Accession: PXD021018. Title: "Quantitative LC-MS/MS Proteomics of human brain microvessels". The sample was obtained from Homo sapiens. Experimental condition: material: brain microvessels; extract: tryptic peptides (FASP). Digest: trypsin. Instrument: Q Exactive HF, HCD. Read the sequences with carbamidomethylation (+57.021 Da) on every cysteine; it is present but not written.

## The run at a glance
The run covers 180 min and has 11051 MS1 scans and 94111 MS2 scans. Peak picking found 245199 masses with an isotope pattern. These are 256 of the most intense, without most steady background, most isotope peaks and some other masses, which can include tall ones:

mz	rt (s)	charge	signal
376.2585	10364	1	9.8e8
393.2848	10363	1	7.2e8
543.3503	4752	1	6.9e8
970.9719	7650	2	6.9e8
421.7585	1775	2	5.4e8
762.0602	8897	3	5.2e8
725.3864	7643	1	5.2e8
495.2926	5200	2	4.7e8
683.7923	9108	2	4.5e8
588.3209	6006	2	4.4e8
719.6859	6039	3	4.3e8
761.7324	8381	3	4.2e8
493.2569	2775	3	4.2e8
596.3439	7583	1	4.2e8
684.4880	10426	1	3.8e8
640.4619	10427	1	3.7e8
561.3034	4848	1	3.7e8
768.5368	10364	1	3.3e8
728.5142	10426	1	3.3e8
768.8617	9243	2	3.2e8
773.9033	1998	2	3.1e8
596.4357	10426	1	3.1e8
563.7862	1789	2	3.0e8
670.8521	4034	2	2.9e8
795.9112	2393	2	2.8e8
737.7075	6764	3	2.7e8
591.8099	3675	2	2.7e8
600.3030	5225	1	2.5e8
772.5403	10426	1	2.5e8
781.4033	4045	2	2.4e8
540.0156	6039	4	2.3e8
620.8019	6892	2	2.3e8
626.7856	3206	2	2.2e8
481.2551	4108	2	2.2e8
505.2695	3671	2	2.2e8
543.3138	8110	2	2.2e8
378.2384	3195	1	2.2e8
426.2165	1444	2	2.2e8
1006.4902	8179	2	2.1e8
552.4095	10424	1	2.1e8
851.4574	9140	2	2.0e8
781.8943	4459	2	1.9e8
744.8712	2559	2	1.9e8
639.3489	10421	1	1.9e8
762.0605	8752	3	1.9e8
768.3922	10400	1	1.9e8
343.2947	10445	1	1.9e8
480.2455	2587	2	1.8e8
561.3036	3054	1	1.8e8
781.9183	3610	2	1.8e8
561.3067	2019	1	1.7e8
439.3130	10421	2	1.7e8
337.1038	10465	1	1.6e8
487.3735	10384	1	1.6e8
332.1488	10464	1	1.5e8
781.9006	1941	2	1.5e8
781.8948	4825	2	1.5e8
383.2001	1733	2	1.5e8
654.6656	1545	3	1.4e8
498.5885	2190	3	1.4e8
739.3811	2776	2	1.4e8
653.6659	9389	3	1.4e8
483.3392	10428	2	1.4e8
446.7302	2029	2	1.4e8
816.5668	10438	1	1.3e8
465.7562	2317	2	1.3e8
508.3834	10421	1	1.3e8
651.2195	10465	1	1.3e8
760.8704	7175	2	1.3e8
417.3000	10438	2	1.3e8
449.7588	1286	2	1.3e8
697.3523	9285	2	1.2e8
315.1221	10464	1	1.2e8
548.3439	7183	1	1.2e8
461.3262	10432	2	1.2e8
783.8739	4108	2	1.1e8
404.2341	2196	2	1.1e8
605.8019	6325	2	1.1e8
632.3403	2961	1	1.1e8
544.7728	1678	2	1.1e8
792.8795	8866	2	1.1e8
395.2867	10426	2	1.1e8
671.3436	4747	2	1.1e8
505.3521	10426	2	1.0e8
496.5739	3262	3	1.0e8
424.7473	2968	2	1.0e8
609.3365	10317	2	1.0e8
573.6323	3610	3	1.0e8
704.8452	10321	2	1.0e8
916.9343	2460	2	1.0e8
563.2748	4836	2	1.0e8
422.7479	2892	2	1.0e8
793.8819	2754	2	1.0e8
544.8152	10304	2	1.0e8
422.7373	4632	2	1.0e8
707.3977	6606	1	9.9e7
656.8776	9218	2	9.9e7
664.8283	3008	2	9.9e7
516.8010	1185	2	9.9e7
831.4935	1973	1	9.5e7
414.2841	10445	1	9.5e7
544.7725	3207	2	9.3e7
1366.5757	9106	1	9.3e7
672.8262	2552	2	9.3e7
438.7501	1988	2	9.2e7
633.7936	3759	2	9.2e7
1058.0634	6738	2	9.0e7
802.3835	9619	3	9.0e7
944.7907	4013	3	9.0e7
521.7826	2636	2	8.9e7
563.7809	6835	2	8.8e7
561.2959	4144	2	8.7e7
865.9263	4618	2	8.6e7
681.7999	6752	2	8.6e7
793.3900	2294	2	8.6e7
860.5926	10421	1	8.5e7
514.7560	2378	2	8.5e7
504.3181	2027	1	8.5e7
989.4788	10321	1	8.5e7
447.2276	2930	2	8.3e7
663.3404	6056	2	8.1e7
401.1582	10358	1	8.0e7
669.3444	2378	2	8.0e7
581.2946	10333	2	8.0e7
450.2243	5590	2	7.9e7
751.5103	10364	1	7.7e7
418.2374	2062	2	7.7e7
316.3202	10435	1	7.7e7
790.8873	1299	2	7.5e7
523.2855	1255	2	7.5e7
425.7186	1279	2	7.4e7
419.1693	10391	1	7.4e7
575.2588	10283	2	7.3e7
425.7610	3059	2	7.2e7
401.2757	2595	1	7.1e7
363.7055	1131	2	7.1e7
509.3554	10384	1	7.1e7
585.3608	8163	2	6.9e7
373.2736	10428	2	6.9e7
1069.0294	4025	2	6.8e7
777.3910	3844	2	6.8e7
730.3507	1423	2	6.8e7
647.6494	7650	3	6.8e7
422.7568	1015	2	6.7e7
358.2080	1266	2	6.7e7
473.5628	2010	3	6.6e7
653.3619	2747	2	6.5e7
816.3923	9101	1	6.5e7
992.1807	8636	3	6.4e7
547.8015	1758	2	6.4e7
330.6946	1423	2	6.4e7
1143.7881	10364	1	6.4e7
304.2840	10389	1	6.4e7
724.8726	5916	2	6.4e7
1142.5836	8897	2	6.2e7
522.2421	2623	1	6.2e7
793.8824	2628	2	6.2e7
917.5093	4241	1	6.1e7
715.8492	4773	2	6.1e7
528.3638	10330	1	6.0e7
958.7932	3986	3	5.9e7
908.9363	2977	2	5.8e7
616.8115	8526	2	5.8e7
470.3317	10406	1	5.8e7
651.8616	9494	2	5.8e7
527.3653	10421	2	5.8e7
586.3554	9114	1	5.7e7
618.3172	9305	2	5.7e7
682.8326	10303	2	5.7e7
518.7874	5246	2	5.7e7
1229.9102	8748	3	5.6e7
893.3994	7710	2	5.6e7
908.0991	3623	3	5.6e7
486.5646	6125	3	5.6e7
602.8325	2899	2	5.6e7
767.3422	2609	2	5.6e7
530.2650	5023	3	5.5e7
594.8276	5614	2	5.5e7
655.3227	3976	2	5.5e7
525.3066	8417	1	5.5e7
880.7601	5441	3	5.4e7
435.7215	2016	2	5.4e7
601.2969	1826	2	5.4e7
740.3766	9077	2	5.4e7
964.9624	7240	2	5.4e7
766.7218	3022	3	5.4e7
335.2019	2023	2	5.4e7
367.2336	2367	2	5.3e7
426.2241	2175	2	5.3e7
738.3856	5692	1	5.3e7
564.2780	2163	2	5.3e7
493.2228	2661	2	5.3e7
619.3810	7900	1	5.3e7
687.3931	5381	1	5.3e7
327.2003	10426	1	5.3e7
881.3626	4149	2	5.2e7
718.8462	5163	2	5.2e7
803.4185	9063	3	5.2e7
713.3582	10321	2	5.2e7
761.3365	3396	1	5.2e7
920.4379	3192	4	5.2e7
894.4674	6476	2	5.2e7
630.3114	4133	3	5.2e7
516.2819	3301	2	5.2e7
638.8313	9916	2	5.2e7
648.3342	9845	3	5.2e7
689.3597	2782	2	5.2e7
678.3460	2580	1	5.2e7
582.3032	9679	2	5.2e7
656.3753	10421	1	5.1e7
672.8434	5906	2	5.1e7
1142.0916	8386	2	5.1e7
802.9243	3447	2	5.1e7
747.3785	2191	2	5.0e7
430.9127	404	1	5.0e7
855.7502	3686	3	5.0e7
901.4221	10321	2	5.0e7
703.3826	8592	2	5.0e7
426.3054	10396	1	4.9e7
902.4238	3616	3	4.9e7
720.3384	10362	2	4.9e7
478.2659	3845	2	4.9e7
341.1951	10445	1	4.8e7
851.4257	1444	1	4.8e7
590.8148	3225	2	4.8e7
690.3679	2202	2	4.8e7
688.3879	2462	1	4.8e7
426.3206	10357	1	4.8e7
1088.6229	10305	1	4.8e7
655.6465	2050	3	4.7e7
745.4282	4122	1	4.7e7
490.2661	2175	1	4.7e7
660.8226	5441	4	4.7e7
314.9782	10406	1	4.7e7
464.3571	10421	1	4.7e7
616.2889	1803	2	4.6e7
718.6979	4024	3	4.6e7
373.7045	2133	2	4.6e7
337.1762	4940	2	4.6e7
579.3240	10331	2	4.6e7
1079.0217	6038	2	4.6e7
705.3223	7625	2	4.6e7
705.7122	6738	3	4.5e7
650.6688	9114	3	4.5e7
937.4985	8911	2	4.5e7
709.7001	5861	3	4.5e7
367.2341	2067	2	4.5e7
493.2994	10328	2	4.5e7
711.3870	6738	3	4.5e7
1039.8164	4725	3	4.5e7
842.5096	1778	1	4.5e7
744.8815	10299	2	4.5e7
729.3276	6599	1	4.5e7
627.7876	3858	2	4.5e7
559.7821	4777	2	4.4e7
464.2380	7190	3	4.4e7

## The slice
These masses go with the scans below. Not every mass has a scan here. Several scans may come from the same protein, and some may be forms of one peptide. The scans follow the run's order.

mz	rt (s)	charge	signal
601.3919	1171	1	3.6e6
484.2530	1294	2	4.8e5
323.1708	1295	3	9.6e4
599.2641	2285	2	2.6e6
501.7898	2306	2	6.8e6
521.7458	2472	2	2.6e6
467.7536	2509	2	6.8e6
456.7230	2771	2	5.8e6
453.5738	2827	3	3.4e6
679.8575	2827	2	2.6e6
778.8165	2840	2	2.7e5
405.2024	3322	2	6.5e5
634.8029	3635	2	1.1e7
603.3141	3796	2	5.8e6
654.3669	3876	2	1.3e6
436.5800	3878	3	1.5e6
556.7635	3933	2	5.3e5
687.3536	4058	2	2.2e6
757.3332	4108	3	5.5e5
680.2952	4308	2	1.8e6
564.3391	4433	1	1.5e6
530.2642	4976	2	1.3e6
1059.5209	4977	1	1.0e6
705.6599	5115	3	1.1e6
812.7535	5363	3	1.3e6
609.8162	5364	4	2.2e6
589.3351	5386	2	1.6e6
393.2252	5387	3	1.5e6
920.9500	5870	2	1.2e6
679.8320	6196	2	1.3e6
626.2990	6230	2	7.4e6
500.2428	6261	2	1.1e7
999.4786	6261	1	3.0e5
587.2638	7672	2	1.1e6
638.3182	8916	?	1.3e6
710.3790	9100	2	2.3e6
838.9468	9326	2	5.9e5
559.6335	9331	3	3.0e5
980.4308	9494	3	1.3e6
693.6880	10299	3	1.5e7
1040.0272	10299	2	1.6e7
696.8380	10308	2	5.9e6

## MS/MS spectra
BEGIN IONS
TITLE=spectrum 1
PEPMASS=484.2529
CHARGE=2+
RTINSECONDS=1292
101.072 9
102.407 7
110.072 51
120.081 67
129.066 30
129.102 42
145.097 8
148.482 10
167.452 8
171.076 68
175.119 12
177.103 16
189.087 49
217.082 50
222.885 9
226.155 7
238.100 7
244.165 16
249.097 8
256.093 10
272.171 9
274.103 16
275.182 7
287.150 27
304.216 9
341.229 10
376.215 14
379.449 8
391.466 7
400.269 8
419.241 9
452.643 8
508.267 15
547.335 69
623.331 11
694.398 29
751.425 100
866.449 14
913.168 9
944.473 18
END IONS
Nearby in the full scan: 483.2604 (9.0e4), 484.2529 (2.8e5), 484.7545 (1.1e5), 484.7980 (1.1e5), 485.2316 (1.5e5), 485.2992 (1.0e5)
What each peak is: 244.17 -> y2 +PK | 400.27 -> y3 +R | 547.34 -> y4 +F | 694.40 -> y5 +F | 751.43 -> y6 +G | 376.22 -> y6^2 | 866.45 -> y7 +D | 217.08 -> b2 +TD | 274.10 -> b3 +G | 129.10 -> y1-H2O | 226.16 -> y2-H2O | 256.09 -> b3-H2O | 189.09 -> a2 | 508.27 -> internal GFFR | 120.08 -> F immonium
Best match: TDGFFRPK (secure)

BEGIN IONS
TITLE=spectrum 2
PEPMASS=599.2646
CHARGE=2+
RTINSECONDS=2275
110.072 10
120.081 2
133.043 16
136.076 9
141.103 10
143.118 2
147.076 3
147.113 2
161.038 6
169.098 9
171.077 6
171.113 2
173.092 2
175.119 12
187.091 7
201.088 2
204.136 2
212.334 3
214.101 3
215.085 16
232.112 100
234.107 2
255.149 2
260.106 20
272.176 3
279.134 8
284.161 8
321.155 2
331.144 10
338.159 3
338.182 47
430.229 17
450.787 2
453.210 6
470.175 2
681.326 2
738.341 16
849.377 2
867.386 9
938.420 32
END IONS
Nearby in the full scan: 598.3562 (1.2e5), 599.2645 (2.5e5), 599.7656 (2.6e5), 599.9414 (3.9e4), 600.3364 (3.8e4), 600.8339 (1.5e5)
What each peak is: 175.12 -> y1 +R | 338.18 -> y2 +Y | 453.21 -> y3 +D | 681.33 -> y5 +LD | 738.34 -> y6 +G | 867.39 -> y7 +E | 938.42 -> y8 +A | 260.11 -> b2 +CV | 331.14 -> b3 +A | 321.16 -> y2-NH3 | 849.38 -> y7-H2O | 133.04 -> a1 | 232.11 -> a2 | 143.12 -> internal VA-CO | 171.11 -> internal VA | 173.09 -> internal AE-CO | 201.09 -> internal AE | 136.08 -> Y immonium
Best match: CVAEGLDDYR (secure)

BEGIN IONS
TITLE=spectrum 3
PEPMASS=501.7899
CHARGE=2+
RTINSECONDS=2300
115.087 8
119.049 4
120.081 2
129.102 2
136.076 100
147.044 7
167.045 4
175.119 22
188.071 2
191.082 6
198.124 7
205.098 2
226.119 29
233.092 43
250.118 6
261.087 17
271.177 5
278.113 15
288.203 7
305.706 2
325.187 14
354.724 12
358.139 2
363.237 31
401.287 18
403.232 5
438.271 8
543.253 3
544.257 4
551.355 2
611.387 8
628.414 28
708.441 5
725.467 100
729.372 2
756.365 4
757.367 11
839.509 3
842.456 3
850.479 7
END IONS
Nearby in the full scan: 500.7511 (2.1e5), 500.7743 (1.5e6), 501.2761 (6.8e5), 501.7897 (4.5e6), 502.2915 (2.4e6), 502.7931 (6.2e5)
What each peak is: 175.12 -> y1 +R | 288.20 -> y2 +I | 401.29 -> y3 +I | 628.41 -> y5 +QV | 725.47 -> y6 +P | 363.24 -> y6^2 | 839.51 -> y7 +N | 278.11 -> b2 +YN | 271.18 -> y2-NH3 | 611.39 -> y5-NH3 | 708.44 -> y6-NH3 | 354.72 -> y6-NH3^2 | 261.09 -> b2-NH3 | 358.14 -> b3-NH3 | 250.12 -> a2 | 198.12 -> internal PQ-CO | 226.12 -> internal PQ | 325.19 -> internal PQV | 438.27 -> internal PQVI | 551.36 -> internal PQVII | 136.08 -> Y immonium
Best match: YNPQVIIR (secure)

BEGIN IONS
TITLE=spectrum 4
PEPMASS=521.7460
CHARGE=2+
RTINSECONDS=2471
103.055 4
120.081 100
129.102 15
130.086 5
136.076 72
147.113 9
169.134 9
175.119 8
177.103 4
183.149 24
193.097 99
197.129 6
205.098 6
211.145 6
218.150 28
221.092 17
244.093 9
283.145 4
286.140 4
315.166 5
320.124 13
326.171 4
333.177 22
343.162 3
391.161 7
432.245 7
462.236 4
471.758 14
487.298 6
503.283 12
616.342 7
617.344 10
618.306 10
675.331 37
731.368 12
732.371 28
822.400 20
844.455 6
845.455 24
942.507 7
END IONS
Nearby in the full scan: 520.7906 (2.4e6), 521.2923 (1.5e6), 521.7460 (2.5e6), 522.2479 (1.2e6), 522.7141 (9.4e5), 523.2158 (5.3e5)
What each peak is: 147.11 -> y1 +K | 218.15 -> y2 +A | 333.18 -> y3 +D | 432.25 -> y4 +V | 503.28 -> y5 +A | 618.31 -> y6 +D | 675.33 -> y7 +G | 822.40 -> y8 +F | 221.09 -> b2 +GY | 129.10 -> y1-H2O | 130.09 -> y1-NH3 | 315.17 -> y3-H2O | 193.10 -> a2 | 177.10 -> internal FG-CO | 205.10 -> internal FG | 244.09 -> internal GDA | 286.14 -> internal DAV | 320.12 -> internal FGD | 343.16 -> internal GDAV | 391.16 -> internal FGDA | 120.08 -> F immonium | 136.08 -> Y immonium
Best match: GYFGDAVDAK (secure)

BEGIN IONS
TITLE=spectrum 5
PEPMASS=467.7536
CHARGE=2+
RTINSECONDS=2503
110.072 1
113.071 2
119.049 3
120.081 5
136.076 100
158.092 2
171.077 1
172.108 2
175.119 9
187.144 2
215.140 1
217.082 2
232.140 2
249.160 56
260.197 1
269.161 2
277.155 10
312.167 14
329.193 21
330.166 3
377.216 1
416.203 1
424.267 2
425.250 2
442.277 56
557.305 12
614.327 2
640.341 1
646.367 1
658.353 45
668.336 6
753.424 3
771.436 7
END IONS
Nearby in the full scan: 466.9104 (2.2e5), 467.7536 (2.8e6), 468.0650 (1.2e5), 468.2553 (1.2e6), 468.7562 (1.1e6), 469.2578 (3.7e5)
What each peak is: 175.12 -> y1 +R | 232.14 -> y2 +G | 329.19 -> y3 +P | 442.28 -> y4 +L | 557.31 -> y5 +D | 658.35 -> y6 +T | 771.44 -> y7 +L | 277.16 -> b2 +YL | 158.09 -> y1-NH3 | 312.17 -> y3-NH3 | 424.27 -> y4-H2O | 425.25 -> y4-NH3 | 640.34 -> y6-H2O | 753.42 -> y7-H2O | 377.22 -> y7-H2O^2 | 249.16 -> a2 | 187.14 -> internal LT-CO | 215.14 -> internal LT | 217.08 -> internal TD | 330.17 -> internal LTD | 136.08 -> Y immonium
Best match: YLTDLPGR (secure)

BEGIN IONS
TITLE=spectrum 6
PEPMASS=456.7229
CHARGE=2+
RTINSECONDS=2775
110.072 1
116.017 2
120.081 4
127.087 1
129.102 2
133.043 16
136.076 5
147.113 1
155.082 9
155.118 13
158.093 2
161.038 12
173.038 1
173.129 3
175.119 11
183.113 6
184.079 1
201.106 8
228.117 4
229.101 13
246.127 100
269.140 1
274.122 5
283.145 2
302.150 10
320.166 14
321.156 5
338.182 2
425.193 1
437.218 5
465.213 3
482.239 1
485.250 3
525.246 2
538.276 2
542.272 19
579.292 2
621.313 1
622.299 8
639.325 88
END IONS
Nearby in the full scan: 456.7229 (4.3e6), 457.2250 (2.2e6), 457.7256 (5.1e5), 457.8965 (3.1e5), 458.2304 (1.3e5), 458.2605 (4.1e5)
What each peak is: 175.12 -> y1 +R | 338.18 -> y2 +Y | 485.25 -> y3 +F | 542.27 -> y4 +G | 639.33 -> y5 +P | 320.17 -> y5^2 | 274.12 -> b2 +CL | 158.09 -> y1-NH3 | 321.16 -> y2-NH3 | 525.25 -> y4-NH3 | 622.30 -> y5-NH3 | 133.04 -> a1 | 246.13 -> a2 | 127.09 -> internal PG-CO | 155.08 -> internal PG | 302.15 -> internal PGF | 465.21 -> internal PGFY | 120.08 -> F immonium | 136.08 -> Y immonium
Best match: CLPGFYR (secure)

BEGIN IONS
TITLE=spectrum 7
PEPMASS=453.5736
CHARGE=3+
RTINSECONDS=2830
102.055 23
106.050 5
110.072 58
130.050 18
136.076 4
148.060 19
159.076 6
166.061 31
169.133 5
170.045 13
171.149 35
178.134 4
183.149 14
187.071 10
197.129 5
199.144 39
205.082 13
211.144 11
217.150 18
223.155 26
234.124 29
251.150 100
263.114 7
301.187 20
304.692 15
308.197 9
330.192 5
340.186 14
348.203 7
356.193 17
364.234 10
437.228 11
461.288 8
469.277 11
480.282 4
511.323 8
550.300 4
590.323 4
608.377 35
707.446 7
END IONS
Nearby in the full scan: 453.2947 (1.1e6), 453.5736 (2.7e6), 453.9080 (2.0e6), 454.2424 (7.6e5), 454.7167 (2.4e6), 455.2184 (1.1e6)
What each peak is: 106.05 -> y1 +S | 356.19 -> y3 +HI | 469.28 -> y4 +I | 251.15 -> b2 +IH | 348.20 -> b3 +P | 461.29 -> b4 +L | 330.19 -> b3-H2O | 223.16 -> a2 | 340.19 -> internal PLE | 364.23 -> internal IHI | 102.06 -> E immonium | 110.07 -> H immonium
Best match: IHPLENGEIHIS (secure)

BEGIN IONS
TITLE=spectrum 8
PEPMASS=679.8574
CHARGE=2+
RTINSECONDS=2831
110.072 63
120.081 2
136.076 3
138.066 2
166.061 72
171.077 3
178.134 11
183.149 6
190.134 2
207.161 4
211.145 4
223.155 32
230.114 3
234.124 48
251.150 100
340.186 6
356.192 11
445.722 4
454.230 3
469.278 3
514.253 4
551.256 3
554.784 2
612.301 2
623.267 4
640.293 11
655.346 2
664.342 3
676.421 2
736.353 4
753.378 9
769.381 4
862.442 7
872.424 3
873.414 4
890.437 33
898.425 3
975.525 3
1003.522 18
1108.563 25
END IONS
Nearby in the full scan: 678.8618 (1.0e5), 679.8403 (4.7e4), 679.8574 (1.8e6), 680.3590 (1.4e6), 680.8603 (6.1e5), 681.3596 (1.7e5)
The same neutral mass as scan 7, at another charge and at about the same time. Recurring here: that scan's b2, y3 and y4.
What each peak is: 356.19 -> y3 +HIS | 469.28 -> y4 +I | 655.35 -> y6 +GE | 769.38 -> y7 +N | 898.43 -> y8 +E | 1108.56 -> y10 +PL | 554.78 -> y10^2 | 251.15 -> b2 +IH | 890.44 -> b8 | 445.72 -> b8^2 | 1003.52 -> b9 +I | 872.42 -> b8-H2O | 873.41 -> b8-NH3 | 223.16 -> a2 | 862.44 -> a8 | 975.53 -> a9 | 183.15 -> internal PL-CO | 211.15 -> internal PL | 340.19 -> internal PLE | 454.23 -> internal PLEN | 640.29 -> internal PLENGE | 110.07 -> H immonium
Best match: IHPLENGEIHIS (secure)

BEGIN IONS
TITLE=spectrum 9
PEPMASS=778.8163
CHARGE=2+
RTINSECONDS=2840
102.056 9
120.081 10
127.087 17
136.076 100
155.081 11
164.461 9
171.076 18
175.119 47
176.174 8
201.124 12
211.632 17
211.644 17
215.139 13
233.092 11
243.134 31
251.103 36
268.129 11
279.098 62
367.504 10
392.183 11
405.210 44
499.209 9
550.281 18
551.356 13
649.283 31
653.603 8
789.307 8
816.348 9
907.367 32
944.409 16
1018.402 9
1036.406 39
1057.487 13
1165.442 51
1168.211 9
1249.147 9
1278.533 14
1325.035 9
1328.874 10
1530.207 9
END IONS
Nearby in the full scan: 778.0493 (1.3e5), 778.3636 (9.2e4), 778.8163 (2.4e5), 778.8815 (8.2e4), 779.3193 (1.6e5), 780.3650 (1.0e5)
What each peak is: 175.12 -> y1 +R | 405.21 -> y3 +TE | 649.28 -> y5 +ED | 907.37 -> y7 +EE | 1036.41 -> y8 +E | 1165.44 -> y9 +E | 1278.53 -> y10 +L | 279.10 -> b2 +YD | 392.18 -> b3 +L | 1018.40 -> y8-H2O | 251.10 -> a2 | 215.14 -> internal LE-CO | 243.13 -> internal LE | 102.06 -> E immonium | 136.08 -> Y immonium
Best match: YDLEEEEEDTER (secure)

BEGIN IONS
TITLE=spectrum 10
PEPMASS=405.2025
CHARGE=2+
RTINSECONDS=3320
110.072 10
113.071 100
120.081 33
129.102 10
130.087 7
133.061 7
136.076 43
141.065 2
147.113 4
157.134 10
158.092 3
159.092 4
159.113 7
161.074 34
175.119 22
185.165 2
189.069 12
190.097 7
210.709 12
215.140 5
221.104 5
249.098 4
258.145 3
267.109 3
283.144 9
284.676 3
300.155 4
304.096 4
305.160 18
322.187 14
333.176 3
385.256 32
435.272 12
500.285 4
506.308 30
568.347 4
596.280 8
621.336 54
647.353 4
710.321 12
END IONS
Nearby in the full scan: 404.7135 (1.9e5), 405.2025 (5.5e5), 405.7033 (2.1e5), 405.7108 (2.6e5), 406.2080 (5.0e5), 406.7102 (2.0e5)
What each peak is: 175.12 -> y1 +R | 322.19 -> y2 +F | 435.27 -> y3 +I | 506.31 -> y4 +A | 621.34 -> y5 +D | 189.07 -> b2 +GM | 304.10 -> b3 +D | 158.09 -> y1-NH3 | 305.16 -> y2-NH3 | 161.07 -> a2 | 300.16 -> internal DAI | 120.08 -> F immonium
Best match: GMDAIFR (secure)

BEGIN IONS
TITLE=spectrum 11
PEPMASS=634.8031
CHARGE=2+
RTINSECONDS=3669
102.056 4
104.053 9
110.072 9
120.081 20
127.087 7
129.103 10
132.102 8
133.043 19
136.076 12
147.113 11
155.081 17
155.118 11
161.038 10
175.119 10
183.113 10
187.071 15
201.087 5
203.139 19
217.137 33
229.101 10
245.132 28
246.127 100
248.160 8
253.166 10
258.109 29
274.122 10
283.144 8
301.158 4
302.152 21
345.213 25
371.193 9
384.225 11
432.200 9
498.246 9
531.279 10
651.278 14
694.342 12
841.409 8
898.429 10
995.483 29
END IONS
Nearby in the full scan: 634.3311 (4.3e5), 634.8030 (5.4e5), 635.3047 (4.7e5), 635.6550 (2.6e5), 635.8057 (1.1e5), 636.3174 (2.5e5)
What each peak is: 147.11 -> y1 +K | 248.16 -> y2 +T | 345.21 -> y3 +P | 531.28 -> y5 +GE | 694.34 -> y6 +Y | 841.41 -> y7 +F | 898.43 -> y8 +G | 995.48 -> y9 +P | 498.25 -> y9^2 | 274.12 -> b2 +CL | 129.10 -> y1-H2O | 133.04 -> a1 | 246.13 -> a2 | 127.09 -> internal PG-CO | 155.08 -> internal PG | 187.07 -> internal GE | 302.15 -> internal PGF | 651.28 -> internal PGFYGE | 102.06 -> E immonium | 120.08 -> F immonium | 136.08 -> Y immonium
Best match: CLPGFYGEPTK (secure)

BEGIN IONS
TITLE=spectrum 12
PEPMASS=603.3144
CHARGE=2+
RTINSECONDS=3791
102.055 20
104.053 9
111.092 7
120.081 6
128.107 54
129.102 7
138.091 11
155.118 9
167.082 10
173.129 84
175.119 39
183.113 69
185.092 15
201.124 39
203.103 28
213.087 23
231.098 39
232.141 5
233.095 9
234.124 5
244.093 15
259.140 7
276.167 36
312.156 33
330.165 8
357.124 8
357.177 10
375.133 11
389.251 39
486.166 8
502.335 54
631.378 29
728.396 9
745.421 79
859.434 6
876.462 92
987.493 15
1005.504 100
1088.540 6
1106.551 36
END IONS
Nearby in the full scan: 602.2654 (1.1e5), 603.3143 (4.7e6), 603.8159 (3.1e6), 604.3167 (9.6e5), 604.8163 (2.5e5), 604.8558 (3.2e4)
What each peak is: 175.12 -> y1 +R | 276.17 -> y2 +T | 389.25 -> y3 +L | 502.34 -> y4 +L | 631.38 -> y5 +E | 745.42 -> y6 +N | 876.46 -> y7 +M | 1005.50 -> y8 +E | 1106.55 -> y9 +T | 201.12 -> b2 +VT | 330.17 -> b3 +E | 259.14 -> y2-NH3 | 728.40 -> y6-NH3 | 859.43 -> y7-NH3 | 987.49 -> y8-H2O | 1088.54 -> y9-H2O | 183.11 -> b2-H2O | 312.16 -> b3-H2O | 173.13 -> a2 | 203.10 -> internal TE-CO | 213.09 -> internal TE-H2O | 231.10 -> internal TE | 244.09 -> internal NE | 357.12 -> internal EMN-H2O | 357.18 -> internal NEL | 375.13 -> internal EMN | 102.06 -> E immonium | 104.05 -> M immonium
Best match: VTEMNELLTR (secure)

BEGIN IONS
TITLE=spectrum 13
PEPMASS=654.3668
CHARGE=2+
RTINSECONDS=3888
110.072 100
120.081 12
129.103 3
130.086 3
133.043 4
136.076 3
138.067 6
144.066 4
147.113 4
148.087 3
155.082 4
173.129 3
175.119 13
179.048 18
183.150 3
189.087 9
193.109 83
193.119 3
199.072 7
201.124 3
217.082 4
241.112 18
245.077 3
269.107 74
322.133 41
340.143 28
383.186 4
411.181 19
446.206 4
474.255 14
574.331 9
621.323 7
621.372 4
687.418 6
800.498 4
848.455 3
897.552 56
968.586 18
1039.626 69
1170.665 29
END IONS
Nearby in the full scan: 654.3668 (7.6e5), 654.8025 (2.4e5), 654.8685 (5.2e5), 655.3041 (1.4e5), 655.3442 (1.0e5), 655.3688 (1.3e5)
What each peak is: 175.12 -> y1 +R | 574.33 -> y5 | 687.42 -> y6 +I | 800.50 -> y7 +L | 897.55 -> y8 +P | 968.59 -> y9 +A | 1039.63 -> y10 +A | 1170.67 -> y11 +M | 269.11 -> b2 +HM | 340.14 -> b3 +A | 411.18 -> b4 +A | 621.32 -> b6 +PL | 322.13 -> b3-H2O | 241.11 -> a2 | 383.19 -> a4 | 110.07 -> H immonium
Best match: HMAAPLIGQLTR (secure)

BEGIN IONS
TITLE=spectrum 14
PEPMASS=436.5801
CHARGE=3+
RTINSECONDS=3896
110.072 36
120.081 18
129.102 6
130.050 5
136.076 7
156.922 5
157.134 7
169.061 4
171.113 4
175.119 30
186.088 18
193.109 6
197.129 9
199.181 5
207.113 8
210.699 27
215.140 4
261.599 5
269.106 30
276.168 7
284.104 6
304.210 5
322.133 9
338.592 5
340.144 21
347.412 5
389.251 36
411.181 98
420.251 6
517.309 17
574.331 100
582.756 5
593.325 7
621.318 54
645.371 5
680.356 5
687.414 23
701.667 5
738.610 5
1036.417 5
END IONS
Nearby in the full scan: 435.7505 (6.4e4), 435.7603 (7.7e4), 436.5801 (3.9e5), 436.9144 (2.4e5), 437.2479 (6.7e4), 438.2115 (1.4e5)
The same neutral mass as scan 13, in a different charge state and at about the same time. The peaks in common include scan 13's b2, b3, b4, b6, y1, y5 and y6.
What each peak is: 175.12 -> y1 +R | 276.17 -> y2 +T | 389.25 -> y3 +L | 517.31 -> y4 +Q | 574.33 -> y5 +G | 687.41 -> y6 +I | 269.11 -> b2 +HM | 340.14 -> b3 +A | 411.18 -> b4 +A | 621.32 -> b6 +PL | 322.13 -> b3-H2O | 593.33 -> a6 | 171.11 -> internal IG | 186.09 -> internal GQ | 197.13 -> internal LT-H2O | 215.14 -> internal LT | 110.07 -> H immonium
Best match: HMAAPLIGQLTR (secure)

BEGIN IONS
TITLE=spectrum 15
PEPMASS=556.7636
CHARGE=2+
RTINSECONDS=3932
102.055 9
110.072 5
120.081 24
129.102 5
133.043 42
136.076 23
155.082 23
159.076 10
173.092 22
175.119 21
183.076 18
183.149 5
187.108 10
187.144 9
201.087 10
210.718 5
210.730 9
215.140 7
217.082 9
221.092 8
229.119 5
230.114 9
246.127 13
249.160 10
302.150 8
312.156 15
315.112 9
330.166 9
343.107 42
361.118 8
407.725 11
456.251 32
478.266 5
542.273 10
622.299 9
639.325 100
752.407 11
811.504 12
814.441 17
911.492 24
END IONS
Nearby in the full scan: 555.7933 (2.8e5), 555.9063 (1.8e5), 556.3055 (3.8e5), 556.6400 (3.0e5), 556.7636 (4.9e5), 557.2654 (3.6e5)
Compared with scan 6, the neutral mass is about 200.08 Da heavier. Recurring here: that scan's y1, y4 and y5.
What each peak is: 175.12 -> y1 +R | 542.27 -> y4 +GFY | 639.33 -> y5 +P | 752.41 -> y6 +L | 201.09 -> b2 +EA | 361.12 -> b3 +C | 622.30 -> y5-NH3 | 183.08 -> b2-H2O | 343.11 -> b3-H2O | 102.06 -> a1 | 173.09 -> a2 | 155.08 -> internal PG | 302.15 -> internal PGF | 120.08 -> F immonium | 133.04 -> C(cam) immonium | 136.08 -> Y immonium
Best match: EACLPGFYR (secure)

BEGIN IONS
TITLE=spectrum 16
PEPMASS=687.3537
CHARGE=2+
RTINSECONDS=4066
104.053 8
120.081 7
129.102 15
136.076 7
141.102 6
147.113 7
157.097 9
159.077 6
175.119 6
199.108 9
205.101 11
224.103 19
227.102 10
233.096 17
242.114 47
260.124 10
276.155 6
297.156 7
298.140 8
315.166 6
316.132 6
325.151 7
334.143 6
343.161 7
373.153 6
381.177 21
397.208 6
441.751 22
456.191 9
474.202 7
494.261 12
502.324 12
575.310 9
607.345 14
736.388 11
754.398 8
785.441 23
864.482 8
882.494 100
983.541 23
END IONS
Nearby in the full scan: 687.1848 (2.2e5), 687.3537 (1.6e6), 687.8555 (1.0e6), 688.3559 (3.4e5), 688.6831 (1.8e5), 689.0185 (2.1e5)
What each peak is: 147.11 -> y1 +K | 276.16 -> y2 +E | 502.32 -> y4 +LI | 785.44 -> y7 +PAD | 882.49 -> y8 +P | 441.75 -> y8^2 | 983.54 -> y9 +T | 159.08 -> b2 +GT | 260.12 -> b3 +T | 129.10 -> y1-H2O | 864.48 -> y8-H2O | 242.11 -> b3-H2O | 373.15 -> b4-H2O | 474.20 -> b5-H2O | 199.11 -> internal TP | 205.10 -> internal TM-CO | 233.10 -> internal TM | 316.13 -> internal TTM-H2O | 334.14 -> internal TTM | 381.18 -> internal PPAD | 397.21 -> internal PADL | 494.26 -> internal PPADL | 607.35 -> internal PPADLI | 104.05 -> M immonium
Best match: GTTMTPPADLIEK (secure)

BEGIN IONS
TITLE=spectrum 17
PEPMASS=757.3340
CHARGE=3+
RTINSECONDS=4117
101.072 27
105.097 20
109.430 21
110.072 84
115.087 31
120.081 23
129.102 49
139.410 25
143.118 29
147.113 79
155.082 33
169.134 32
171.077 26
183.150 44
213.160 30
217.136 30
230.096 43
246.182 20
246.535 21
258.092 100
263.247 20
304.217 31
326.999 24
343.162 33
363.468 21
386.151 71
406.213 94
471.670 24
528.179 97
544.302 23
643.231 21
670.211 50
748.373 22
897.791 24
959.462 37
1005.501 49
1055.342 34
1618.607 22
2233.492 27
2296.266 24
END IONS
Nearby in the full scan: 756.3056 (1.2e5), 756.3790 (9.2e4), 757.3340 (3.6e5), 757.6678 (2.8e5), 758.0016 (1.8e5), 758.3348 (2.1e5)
What each peak is: 147.11 -> y1 +K | 246.18 -> y2 +V | 406.21 -> y3 +C | 748.37 -> y6 +NEV | 1005.50 -> y9 +GSL | 258.09 -> b2 +PC | 386.15 -> b3 +Q | 643.23 -> b5 +PC | 1055.34 -> b8 +HCD | 528.18 -> b8^2 | 129.10 -> y1-H2O | 230.10 -> a2 | 343.16 -> internal NEV | 670.21 -> internal PCHCD | 101.07 -> Q immonium | 110.07 -> H immonium
Best match: PCQPCHCDPIGSLNEVCVK (secure)

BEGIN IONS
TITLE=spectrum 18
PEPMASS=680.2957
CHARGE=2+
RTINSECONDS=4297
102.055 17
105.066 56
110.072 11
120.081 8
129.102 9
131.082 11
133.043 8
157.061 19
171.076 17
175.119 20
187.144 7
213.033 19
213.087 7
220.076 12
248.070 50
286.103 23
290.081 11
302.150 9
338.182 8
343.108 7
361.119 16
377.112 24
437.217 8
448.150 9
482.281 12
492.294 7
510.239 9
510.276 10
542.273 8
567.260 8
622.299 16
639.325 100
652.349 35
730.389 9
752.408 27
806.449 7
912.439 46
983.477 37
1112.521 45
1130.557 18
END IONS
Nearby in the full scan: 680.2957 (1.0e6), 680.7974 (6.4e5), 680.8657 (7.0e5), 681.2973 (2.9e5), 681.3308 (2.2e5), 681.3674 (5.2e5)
Relative to scan 15, the neutral mass is about 247.06 Da heavier. The peaks in common include that scan's y1, y4, y5 and y6. Moved by the same mass: scan 15's b2 to 448.15 (b4 here).
What each peak is: 175.12 -> y1 +R | 338.18 -> y2 +Y | 542.27 -> y4 +GF | 639.33 -> y5 +P | 752.41 -> y6 +L | 912.44 -> y7 +C | 983.48 -> y8 +A | 1112.52 -> y9 +E | 248.07 -> b2 +SC | 377.11 -> b3 +E | 448.15 -> b4 +A | 622.30 -> y5-NH3 | 220.08 -> a2 | 290.08 -> internal CE | 302.15 -> internal PGF | 343.11 -> internal CEA-H2O | 361.12 -> internal CEA | 102.06 -> E immonium | 120.08 -> F immonium | 133.04 -> C(cam) immonium
Best match: SCEACLPGFYR (secure)

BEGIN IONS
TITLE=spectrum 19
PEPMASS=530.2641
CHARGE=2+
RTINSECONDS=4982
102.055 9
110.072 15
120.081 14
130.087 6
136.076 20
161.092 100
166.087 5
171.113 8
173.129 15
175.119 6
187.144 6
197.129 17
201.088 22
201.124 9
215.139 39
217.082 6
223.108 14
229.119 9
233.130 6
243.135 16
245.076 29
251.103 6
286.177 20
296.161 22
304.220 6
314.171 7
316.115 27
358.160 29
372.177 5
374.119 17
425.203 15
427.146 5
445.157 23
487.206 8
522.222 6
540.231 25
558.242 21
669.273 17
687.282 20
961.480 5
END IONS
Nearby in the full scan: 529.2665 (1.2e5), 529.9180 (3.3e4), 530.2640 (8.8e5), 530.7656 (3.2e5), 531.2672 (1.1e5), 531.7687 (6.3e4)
What each peak is: 161.09 -> y2 +AA | 243.14 -> b2 +EI | 314.17 -> b3 +A | 558.24 -> b5 +ED | 687.28 -> b6 +E | 296.16 -> b3-H2O | 425.20 -> b4-H2O | 540.23 -> b5-H2O | 669.27 -> b6-H2O | 102.06 -> a1 | 215.14 -> a2 | 286.18 -> a3 | 171.11 -> internal VA | 201.09 -> internal AE | 217.08 -> internal ED-CO | 245.08 -> internal ED | 316.12 -> internal AED | 358.16 -> internal DEL | 374.12 -> internal EDE | 445.16 -> internal AEDE | 487.21 -> internal EDEL
Best match: EIAEDELVAA (secure)

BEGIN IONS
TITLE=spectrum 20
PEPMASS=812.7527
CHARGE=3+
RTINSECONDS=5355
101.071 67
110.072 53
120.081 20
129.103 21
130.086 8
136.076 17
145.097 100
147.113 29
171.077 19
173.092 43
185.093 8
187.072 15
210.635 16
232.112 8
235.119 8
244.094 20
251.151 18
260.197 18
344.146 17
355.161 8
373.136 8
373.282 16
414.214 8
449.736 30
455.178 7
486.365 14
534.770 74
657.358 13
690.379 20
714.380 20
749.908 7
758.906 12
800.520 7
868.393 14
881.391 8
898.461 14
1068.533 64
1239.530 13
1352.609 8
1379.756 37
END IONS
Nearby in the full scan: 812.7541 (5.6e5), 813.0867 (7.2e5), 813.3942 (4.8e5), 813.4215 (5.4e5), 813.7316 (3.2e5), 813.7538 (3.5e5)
What each peak is: 147.11 -> y1 +K | 260.20 -> y2 +L | 373.28 -> y3 +L | 486.37 -> y4 +L | 800.52 -> y7 +TNV | 1379.76 -> y12 | 690.38 -> y12^2 | 758.91 -> y13^2 +H | 173.09 -> b2 +TA | 129.10 -> y1-H2O | 130.09 -> y1-NH3 | 749.91 -> y13-H2O^2 | 1352.61 -> b12-H2O | 145.10 -> a2 | 185.09 -> internal PS | 235.12 -> internal HP | 244.09 -> internal QD | 251.15 -> internal LH | 344.15 -> internal DEV | 373.14 -> internal QDE | 414.21 -> internal YLH | 101.07 -> Q immonium | 110.07 -> H immonium | 136.08 -> Y immonium
Best match: TAQDEVYLHPSEEHTNVLLLK (probable)

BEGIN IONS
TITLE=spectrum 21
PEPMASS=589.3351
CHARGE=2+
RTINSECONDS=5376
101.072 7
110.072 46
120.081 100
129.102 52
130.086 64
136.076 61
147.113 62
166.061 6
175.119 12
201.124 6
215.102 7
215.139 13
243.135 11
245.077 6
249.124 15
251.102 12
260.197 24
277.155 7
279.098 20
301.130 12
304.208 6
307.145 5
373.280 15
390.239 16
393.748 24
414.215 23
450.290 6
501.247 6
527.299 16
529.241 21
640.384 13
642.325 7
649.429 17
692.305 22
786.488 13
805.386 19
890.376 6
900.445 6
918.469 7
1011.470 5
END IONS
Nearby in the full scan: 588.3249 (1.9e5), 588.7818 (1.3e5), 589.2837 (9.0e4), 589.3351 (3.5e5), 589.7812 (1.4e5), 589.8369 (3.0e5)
What each peak is: 147.11 -> y1 +K | 260.20 -> y2 +I | 373.28 -> y3 +L | 649.43 -> y5 +YI | 786.49 -> y6 +H | 393.75 -> y6^2 | 450.29 -> y7^2 +I | 279.10 -> b2 +YD | 529.24 -> b4 +IH | 692.31 -> b5 +Y | 805.39 -> b6 +I | 918.47 -> b7 +L | 129.10 -> y1-H2O | 130.09 -> y1-NH3 | 251.10 -> a2 | 501.25 -> a4 | 277.16 -> internal YI | 301.13 -> internal HY | 390.24 -> internal YIL | 414.22 -> internal IHY | 527.30 -> internal IHYI | 110.07 -> H immonium | 136.08 -> Y immonium
Best match: YDIHYILIK (secure)

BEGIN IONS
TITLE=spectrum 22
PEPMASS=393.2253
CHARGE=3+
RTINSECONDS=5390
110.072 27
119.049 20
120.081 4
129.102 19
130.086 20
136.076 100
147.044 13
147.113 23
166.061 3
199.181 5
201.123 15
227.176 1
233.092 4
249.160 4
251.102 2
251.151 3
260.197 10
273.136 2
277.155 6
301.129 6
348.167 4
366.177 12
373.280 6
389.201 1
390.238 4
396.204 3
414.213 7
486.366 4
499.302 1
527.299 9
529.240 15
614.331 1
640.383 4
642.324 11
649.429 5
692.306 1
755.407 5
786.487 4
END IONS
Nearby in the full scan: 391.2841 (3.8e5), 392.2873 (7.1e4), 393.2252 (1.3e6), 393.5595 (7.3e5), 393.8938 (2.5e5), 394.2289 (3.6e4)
The same neutral mass as scan 21, in a different charge state and at about the same time. Shared peaks include that scan's b4, b5, y1, y2, y3, y5 and y6.
What each peak is: 147.11 -> y1 +K | 260.20 -> y2 +I | 373.28 -> y3 +L | 486.37 -> y4 +I | 649.43 -> y5 +Y | 786.49 -> y6 +H | 529.24 -> b4 | 692.31 -> b5 +Y | 129.10 -> y1-H2O | 130.09 -> y1-NH3 | 251.10 -> a2 | 199.18 -> internal IL-CO | 227.18 -> internal IL | 249.16 -> internal YI-CO | 251.15 -> internal IH | 273.14 -> internal HY-CO | 277.16 -> internal YI | 301.13 -> internal HY | 366.18 -> internal DIH | 390.24 -> internal YIL | 414.21 -> internal IHY | 527.30 -> internal IHYI | 110.07 -> H immonium | 136.08 -> Y immonium
Best match: YDIHYILIK (secure)

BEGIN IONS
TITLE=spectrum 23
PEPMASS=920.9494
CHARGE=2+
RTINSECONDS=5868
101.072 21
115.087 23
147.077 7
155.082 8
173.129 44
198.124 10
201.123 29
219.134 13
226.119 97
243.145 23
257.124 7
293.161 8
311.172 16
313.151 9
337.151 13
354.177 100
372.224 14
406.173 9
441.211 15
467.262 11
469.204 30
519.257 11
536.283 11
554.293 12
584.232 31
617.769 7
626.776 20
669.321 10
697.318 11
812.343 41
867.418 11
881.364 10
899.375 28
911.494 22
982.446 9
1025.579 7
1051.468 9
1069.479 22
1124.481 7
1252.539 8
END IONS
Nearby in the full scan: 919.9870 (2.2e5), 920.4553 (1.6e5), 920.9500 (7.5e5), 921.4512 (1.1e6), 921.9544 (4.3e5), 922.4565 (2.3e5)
What each peak is: 219.13 -> y2 +IS | 867.42 -> b8 | 982.45 -> b9 +D | 1069.48 -> b10 +S | 201.12 -> y2-H2O | 1051.47 -> b10-H2O | 101.07 -> Q immonium
Best match: VAPQQDDLDSPQQISIS (probable)

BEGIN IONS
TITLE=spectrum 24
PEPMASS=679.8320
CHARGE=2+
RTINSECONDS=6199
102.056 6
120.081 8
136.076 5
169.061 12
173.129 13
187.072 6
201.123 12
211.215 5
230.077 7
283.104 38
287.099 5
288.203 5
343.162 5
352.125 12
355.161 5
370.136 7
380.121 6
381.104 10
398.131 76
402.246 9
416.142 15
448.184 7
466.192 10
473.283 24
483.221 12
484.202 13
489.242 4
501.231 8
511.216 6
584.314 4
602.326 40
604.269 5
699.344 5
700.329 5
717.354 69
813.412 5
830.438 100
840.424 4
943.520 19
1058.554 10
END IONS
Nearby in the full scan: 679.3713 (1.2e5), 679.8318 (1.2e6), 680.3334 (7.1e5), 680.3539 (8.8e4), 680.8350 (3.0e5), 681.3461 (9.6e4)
What each peak is: 288.20 -> y2 +RL | 402.25 -> y3 +N | 473.28 -> y4 +A | 602.33 -> y5 +E | 717.35 -> y6 +D | 830.44 -> y7 +L | 943.52 -> y8 +I | 1058.55 -> y9 +D | 187.07 -> b2 +EG | 416.14 -> b4 +ND | 584.31 -> y5-H2O | 699.34 -> y6-H2O | 700.33 -> y6-NH3 | 813.41 -> y7-NH3 | 169.06 -> b2-H2O | 283.10 -> b3-H2O | 398.13 -> b4-H2O | 511.22 -> b5-H2O | 102.06 -> a1 | 230.08 -> internal ND | 287.10 -> internal GND | 343.16 -> internal NDI
Best match: EGNDILDEANRL (secure)

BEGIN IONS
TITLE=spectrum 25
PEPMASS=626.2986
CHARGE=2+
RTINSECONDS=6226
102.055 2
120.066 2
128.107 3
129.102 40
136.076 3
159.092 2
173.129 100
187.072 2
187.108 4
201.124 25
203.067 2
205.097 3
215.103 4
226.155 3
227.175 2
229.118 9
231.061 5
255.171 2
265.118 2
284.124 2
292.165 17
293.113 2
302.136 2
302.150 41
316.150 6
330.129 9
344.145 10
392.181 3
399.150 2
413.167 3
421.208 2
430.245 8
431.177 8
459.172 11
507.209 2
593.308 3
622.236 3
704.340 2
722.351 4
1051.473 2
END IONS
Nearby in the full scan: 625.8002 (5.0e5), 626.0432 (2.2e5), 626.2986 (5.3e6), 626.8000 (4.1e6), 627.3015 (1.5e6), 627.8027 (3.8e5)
What each peak is: 205.10 -> y1 +W | 302.15 -> y2 +P | 430.25 -> y3 +K | 593.31 -> y4 +Y | 722.35 -> y5 +E | 1051.47 -> y8 +DDV | 201.12 -> b2 +SL | 316.15 -> b3 +D | 431.18 -> b4 +D | 704.34 -> y5-H2O | 413.17 -> b4-H2O | 173.13 -> a2 | 187.11 -> internal DV-CO | 203.07 -> internal DD-CO | 215.10 -> internal DV | 226.16 -> internal KP | 229.12 -> internal LD | 231.06 -> internal DD | 265.12 -> internal EY-CO | 292.17 -> internal YK | 293.11 -> internal EY | 330.13 -> internal DDV | 344.15 -> internal LDD | 392.18 -> internal VEY | 421.21 -> internal EYK | 459.17 -> internal DDVE | 507.21 -> internal DVEY | 102.06 -> E immonium | 136.08 -> Y immonium | 159.09 -> W immonium
Best match: SLDDVEYKPW (secure)

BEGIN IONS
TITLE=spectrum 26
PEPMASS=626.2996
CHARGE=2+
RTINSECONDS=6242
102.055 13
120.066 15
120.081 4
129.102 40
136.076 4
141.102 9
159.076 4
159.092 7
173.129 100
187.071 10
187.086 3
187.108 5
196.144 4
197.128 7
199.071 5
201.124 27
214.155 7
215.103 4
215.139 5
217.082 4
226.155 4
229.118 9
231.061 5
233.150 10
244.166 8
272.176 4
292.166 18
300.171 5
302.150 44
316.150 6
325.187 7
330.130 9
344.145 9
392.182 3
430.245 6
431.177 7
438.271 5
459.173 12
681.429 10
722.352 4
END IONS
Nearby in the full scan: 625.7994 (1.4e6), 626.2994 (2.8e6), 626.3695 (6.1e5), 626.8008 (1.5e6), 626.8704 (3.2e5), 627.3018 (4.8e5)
Same precursor as scan 25 and at about the same time. The peaks in common include that scan's b2, b3, b4, y2, y3 and y5.
What each peak is: 302.15 -> y2 +PW | 430.25 -> y3 +K | 722.35 -> y5 +EY | 201.12 -> b2 +SL | 316.15 -> b3 +D | 431.18 -> b4 +D | 187.09 -> y1-H2O | 173.13 -> a2 | 187.11 -> internal DV-CO | 215.10 -> internal DV | 226.16 -> internal KP | 229.12 -> internal LD | 231.06 -> internal DD | 292.17 -> internal YK | 330.13 -> internal DDV | 344.15 -> internal LDD | 392.18 -> internal VEY | 459.17 -> internal DDVE | 102.06 -> E immonium | 136.08 -> Y immonium | 159.09 -> W immonium
Best match: SLDDVEYKPW (secure)

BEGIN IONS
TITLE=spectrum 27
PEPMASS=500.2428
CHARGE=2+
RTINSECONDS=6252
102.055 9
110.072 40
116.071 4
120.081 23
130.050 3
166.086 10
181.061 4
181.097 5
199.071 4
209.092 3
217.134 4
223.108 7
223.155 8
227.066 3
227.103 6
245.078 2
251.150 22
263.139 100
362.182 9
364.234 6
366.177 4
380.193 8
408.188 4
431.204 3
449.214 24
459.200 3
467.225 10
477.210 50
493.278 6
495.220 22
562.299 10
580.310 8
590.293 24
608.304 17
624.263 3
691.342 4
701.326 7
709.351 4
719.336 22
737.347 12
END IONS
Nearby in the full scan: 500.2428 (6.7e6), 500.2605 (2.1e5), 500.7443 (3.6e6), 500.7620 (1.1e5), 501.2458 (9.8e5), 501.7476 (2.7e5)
What each peak is: 166.09 -> y1 +F | 263.14 -> y2 +P | 245.08 -> b2 +ED | 495.22 -> b4 +LH | 608.30 -> b5 +L | 737.35 -> b6 +E | 227.07 -> b2-H2O | 477.21 -> b4-H2O | 590.29 -> b5-H2O | 719.34 -> b6-H2O | 102.06 -> a1 | 467.23 -> a4 | 580.31 -> a5 | 709.35 -> a6 | 209.09 -> internal EP-H2O | 223.16 -> internal LH-CO | 227.10 -> internal EP | 251.15 -> internal LH | 362.18 -> internal HLE-H2O | 364.23 -> internal LHL | 366.18 -> internal DLH | 380.19 -> internal HLE | 493.28 -> internal LHLE | 110.07 -> H immonium | 120.08 -> F immonium
Best match: EDLHLEPF (secure)

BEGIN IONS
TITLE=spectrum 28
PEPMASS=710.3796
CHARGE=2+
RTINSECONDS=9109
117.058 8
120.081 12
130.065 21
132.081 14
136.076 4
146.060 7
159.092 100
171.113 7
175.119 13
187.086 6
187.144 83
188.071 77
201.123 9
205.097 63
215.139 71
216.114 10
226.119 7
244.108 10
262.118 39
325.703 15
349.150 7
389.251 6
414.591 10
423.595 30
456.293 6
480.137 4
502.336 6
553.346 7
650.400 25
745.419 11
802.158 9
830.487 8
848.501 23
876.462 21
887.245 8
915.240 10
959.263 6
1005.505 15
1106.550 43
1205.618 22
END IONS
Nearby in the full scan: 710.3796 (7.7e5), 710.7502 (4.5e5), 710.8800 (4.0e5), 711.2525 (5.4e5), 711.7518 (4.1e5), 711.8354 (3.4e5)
Compared with scan 12, the neutral mass is about 214.13 Da heavier. The peaks in common include scan 12's y1, y3, y4, y6, y7, y8 and y9.
What each peak is: 175.12 -> y1 +R | 389.25 -> y3 +LT | 502.34 -> y4 +L | 745.42 -> y6 +NE | 876.46 -> y7 +M | 1005.51 -> y8 +E | 1106.55 -> y9 +T | 1205.62 -> y10 +V | 215.14 -> b2 +TL | 187.14 -> a2
Best match: TLVTEMNELLTR (secure)

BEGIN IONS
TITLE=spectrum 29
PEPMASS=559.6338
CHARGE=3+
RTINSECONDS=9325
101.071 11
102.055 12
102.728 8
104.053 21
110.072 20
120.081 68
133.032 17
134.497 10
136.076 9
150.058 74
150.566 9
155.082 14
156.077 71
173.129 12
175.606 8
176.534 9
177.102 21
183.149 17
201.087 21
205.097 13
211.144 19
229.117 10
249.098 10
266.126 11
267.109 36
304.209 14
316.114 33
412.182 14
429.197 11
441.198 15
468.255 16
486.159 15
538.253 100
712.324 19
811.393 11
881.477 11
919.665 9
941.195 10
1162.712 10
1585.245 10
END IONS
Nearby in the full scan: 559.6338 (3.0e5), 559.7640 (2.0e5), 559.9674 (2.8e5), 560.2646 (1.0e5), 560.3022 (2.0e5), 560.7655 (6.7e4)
What each peak is: 156.08 -> y1 +H | 468.26 -> y4 +ALQ | 712.32 -> y6 +DE | 811.39 -> y7 +V | 201.09 -> b2 +AE | 266.13 -> y2-H2O | 267.11 -> y2-NH3 | 412.18 -> b4-H2O | 316.11 -> internal DEA | 429.20 -> internal DEAL | 101.07 -> Q immonium | 102.06 -> E immonium | 110.07 -> H immonium
Best match: AEQTILPLVDEALQH (probable)

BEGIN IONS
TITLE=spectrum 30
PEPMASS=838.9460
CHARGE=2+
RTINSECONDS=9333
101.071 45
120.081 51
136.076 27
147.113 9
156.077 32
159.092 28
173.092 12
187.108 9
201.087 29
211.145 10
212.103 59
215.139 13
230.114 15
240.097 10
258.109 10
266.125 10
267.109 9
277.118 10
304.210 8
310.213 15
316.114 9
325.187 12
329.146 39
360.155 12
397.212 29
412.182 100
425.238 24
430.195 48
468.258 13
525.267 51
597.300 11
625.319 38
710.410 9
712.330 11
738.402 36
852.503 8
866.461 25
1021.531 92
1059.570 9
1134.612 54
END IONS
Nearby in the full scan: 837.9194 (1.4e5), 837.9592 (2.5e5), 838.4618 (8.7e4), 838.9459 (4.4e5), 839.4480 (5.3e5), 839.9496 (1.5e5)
The same neutral mass as scan 29, in a different charge state and at about the same time. Recurring here: that scan's b2, y1, y4 and y6.
What each peak is: 156.08 -> y1 +H | 468.26 -> y4 +ALQ | 597.30 -> y5 +E | 712.33 -> y6 +D | 1021.53 -> y9 +PLV | 1134.61 -> y10 +L | 201.09 -> b2 +AE | 329.15 -> b3 +Q | 430.20 -> b4 +T | 266.13 -> y2-H2O | 267.11 -> y2-NH3 | 412.18 -> b4-H2O | 525.27 -> b5-H2O | 173.09 -> a2 | 211.15 -> internal LP | 212.10 -> internal QT-H2O | 215.14 -> internal TI | 230.11 -> internal QT | 240.10 -> internal EQ-H2O | 258.11 -> internal EQ | 310.21 -> internal PLV | 316.11 -> internal DEA | 425.24 -> internal PLVD | 625.32 -> internal PLVDEA | 101.07 -> Q immonium
Best match: AEQTILPLVDEALQH (secure)

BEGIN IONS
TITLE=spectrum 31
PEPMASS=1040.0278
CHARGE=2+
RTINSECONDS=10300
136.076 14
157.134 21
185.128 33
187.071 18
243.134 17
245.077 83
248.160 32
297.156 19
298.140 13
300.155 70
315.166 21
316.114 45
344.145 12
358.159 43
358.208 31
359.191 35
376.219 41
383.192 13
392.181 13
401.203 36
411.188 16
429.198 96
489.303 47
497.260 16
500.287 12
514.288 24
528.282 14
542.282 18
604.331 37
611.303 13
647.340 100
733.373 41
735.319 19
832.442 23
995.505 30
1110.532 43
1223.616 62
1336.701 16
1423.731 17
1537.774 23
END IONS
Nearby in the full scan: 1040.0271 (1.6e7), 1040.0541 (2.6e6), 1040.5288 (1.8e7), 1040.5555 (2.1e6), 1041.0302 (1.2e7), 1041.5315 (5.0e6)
What each peak is: 248.16 -> y2 +TK | 376.22 -> y3 +Q | 489.30 -> y4 +I | 604.33 -> y5 +D | 733.37 -> y6 +E | 832.44 -> y7 +V | 995.51 -> y8 +Y | 1110.53 -> y9 +D | 1223.62 -> y10 +I | 1336.70 -> y11 +I | 1423.73 -> y12 +S | 1537.77 -> y13 +N | 185.13 -> b2 +LA | 300.16 -> b3 +D | 429.20 -> b4 +E | 542.28 -> b5 +I | 358.21 -> y3-H2O | 359.19 -> y3-NH3 | 411.19 -> b4-H2O | 157.13 -> a2 | 401.20 -> a4 | 514.29 -> a5 | 187.07 -> internal AD | 243.13 -> internal EI | 245.08 -> internal DE | 297.16 -> internal INS-H2O | 315.17 -> internal INS | 316.11 -> internal ADE | 344.15 -> internal VED | 358.16 -> internal DEI | 392.18 -> internal IDY | 136.08 -> Y immonium
Best match: LADEINSIIDYVEDIQTK (secure)

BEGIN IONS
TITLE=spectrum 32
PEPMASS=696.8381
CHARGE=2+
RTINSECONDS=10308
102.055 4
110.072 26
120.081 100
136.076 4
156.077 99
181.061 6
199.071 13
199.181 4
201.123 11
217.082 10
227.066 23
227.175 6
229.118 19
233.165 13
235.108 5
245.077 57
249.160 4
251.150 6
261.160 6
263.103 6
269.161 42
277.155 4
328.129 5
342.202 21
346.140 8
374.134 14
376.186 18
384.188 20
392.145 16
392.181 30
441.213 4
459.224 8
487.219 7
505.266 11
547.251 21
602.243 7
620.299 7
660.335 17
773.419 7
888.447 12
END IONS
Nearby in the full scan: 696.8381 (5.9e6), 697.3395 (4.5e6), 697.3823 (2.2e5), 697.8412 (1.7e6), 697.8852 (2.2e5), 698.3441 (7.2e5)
What each peak is: 156.08 -> y1 +H | 269.16 -> y2 +I | 384.19 -> y3 +D | 547.25 -> y4 +Y | 660.34 -> y5 +L | 773.42 -> y6 +I | 888.45 -> y7 +D | 245.08 -> b2 +ED | 392.15 -> b3 +F | 251.15 -> y2-H2O | 227.07 -> b2-H2O | 374.13 -> b3-H2O | 487.22 -> b4-H2O | 602.24 -> b5-H2O | 102.06 -> a1 | 217.08 -> a2 | 199.18 -> internal IL-CO | 201.12 -> internal LD-CO | 227.18 -> internal IL | 229.12 -> internal LD | 233.17 -> internal FL-CO | 235.11 -> internal DF-CO | 249.16 -> internal LY-CO | 261.16 -> internal FL | 263.10 -> internal DF | 277.16 -> internal LY | 342.20 -> internal LDI | 376.19 -> internal DFL | 392.18 -> internal LYD | 505.27 -> internal DILY | 110.07 -> H immonium | 120.08 -> F immonium | 136.08 -> Y immonium
Best match: EDFLDILYDIH (secure)

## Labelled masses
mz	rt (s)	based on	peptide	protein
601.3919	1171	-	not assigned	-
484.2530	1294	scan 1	TDGFFRPK	LAMA2
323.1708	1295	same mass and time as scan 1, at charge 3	TDGFFRPK	LAMA2
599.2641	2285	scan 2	CVAEGLDDYR	LAMA2
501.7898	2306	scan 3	YNPQVIIR	LAMA2
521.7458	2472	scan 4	GYFGDAVDAK	LAMA2
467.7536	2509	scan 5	YLTDLPGR	LAMA2
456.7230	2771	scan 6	CLPGFYR	LAMA2 (or a close relative)
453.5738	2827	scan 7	IHPLENGEIHIS	LAMA2
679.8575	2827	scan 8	IHPLENGEIHIS	LAMA2
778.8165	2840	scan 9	YDLEEEEEDTER	LAMA2
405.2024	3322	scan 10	GMDAIFR	LAMA2
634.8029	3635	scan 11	CLPGFYGEPTK	LAMA2
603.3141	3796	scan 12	VTEMNELLTR	LAMA2
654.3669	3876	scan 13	HMAAPLIGQLTR	LAMA2
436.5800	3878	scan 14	HMAAPLIGQLTR	LAMA2
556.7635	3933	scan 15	EACLPGFYR	LAMA2
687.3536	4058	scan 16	GTTMTPPADLIEK	LAMA2
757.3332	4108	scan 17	PCQPCHCDPIGSLNEVCVK	LAMA2
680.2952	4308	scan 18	SCEACLPGFYR	LAMA2
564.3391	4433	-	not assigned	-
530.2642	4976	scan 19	EIAEDELVAA	LAMA2
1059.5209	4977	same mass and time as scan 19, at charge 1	EIAEDELVAA	LAMA2
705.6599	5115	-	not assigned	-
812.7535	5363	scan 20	TAQDEVYLHPSEEHTNVLLLK	LAMA2
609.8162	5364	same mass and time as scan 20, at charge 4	TAQDEVYLHPSEEHTNVLLLK	LAMA2
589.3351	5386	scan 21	YDIHYILIK	LAMA2
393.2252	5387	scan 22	YDIHYILIK	LAMA2
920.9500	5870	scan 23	VAPQQDDLDSPQQISIS	LAMA2
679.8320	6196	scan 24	EGNDILDEANRL	LAMA2
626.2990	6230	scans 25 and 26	SLDDVEYKPW	LAMA2
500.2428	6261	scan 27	EDLHLEPF	LAMA2
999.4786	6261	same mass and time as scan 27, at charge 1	EDLHLEPF	LAMA2
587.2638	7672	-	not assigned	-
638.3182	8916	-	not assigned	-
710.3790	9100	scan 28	TLVTEMNELLTR	LAMA2
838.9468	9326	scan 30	AEQTILPLVDEALQH	LAMA2
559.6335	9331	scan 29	AEQTILPLVDEALQH	LAMA2
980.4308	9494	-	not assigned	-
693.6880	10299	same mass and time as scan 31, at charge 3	LADEINSIIDYVEDIQTK	LAMA2
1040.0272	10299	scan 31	LADEINSIIDYVEDIQTK	LAMA2
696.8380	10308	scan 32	EDFLDILYDIH	LAMA2

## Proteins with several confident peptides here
- Scans 1, 2, 3, 4, 5, 6, 7, 8, 9, 10, 11, 12, 13, 14, 15, 16, 17, 18, 19, 20, 21, 22, 23, 24, 25, 26, 27, 28, 29, 30, 31 and 32: 27 peptides of Laminin subunit alpha-2 (LAMA2, P24043). These scans cover residues 157-166, 206-217, 394-401, 410-428, 544-551, 554-570, 608-619, 636-656, 693-699, 788-798, 904-913, 1190-1204, 1226-1233, 1270-1277, 1290-1301, 1327-1342, 1367-1379, 1390-1400, 1484-1493, 1642-1653, 1738-1747 and 1834-1862 of its 3122 residues. 1 of the peptides could also come from a close relative.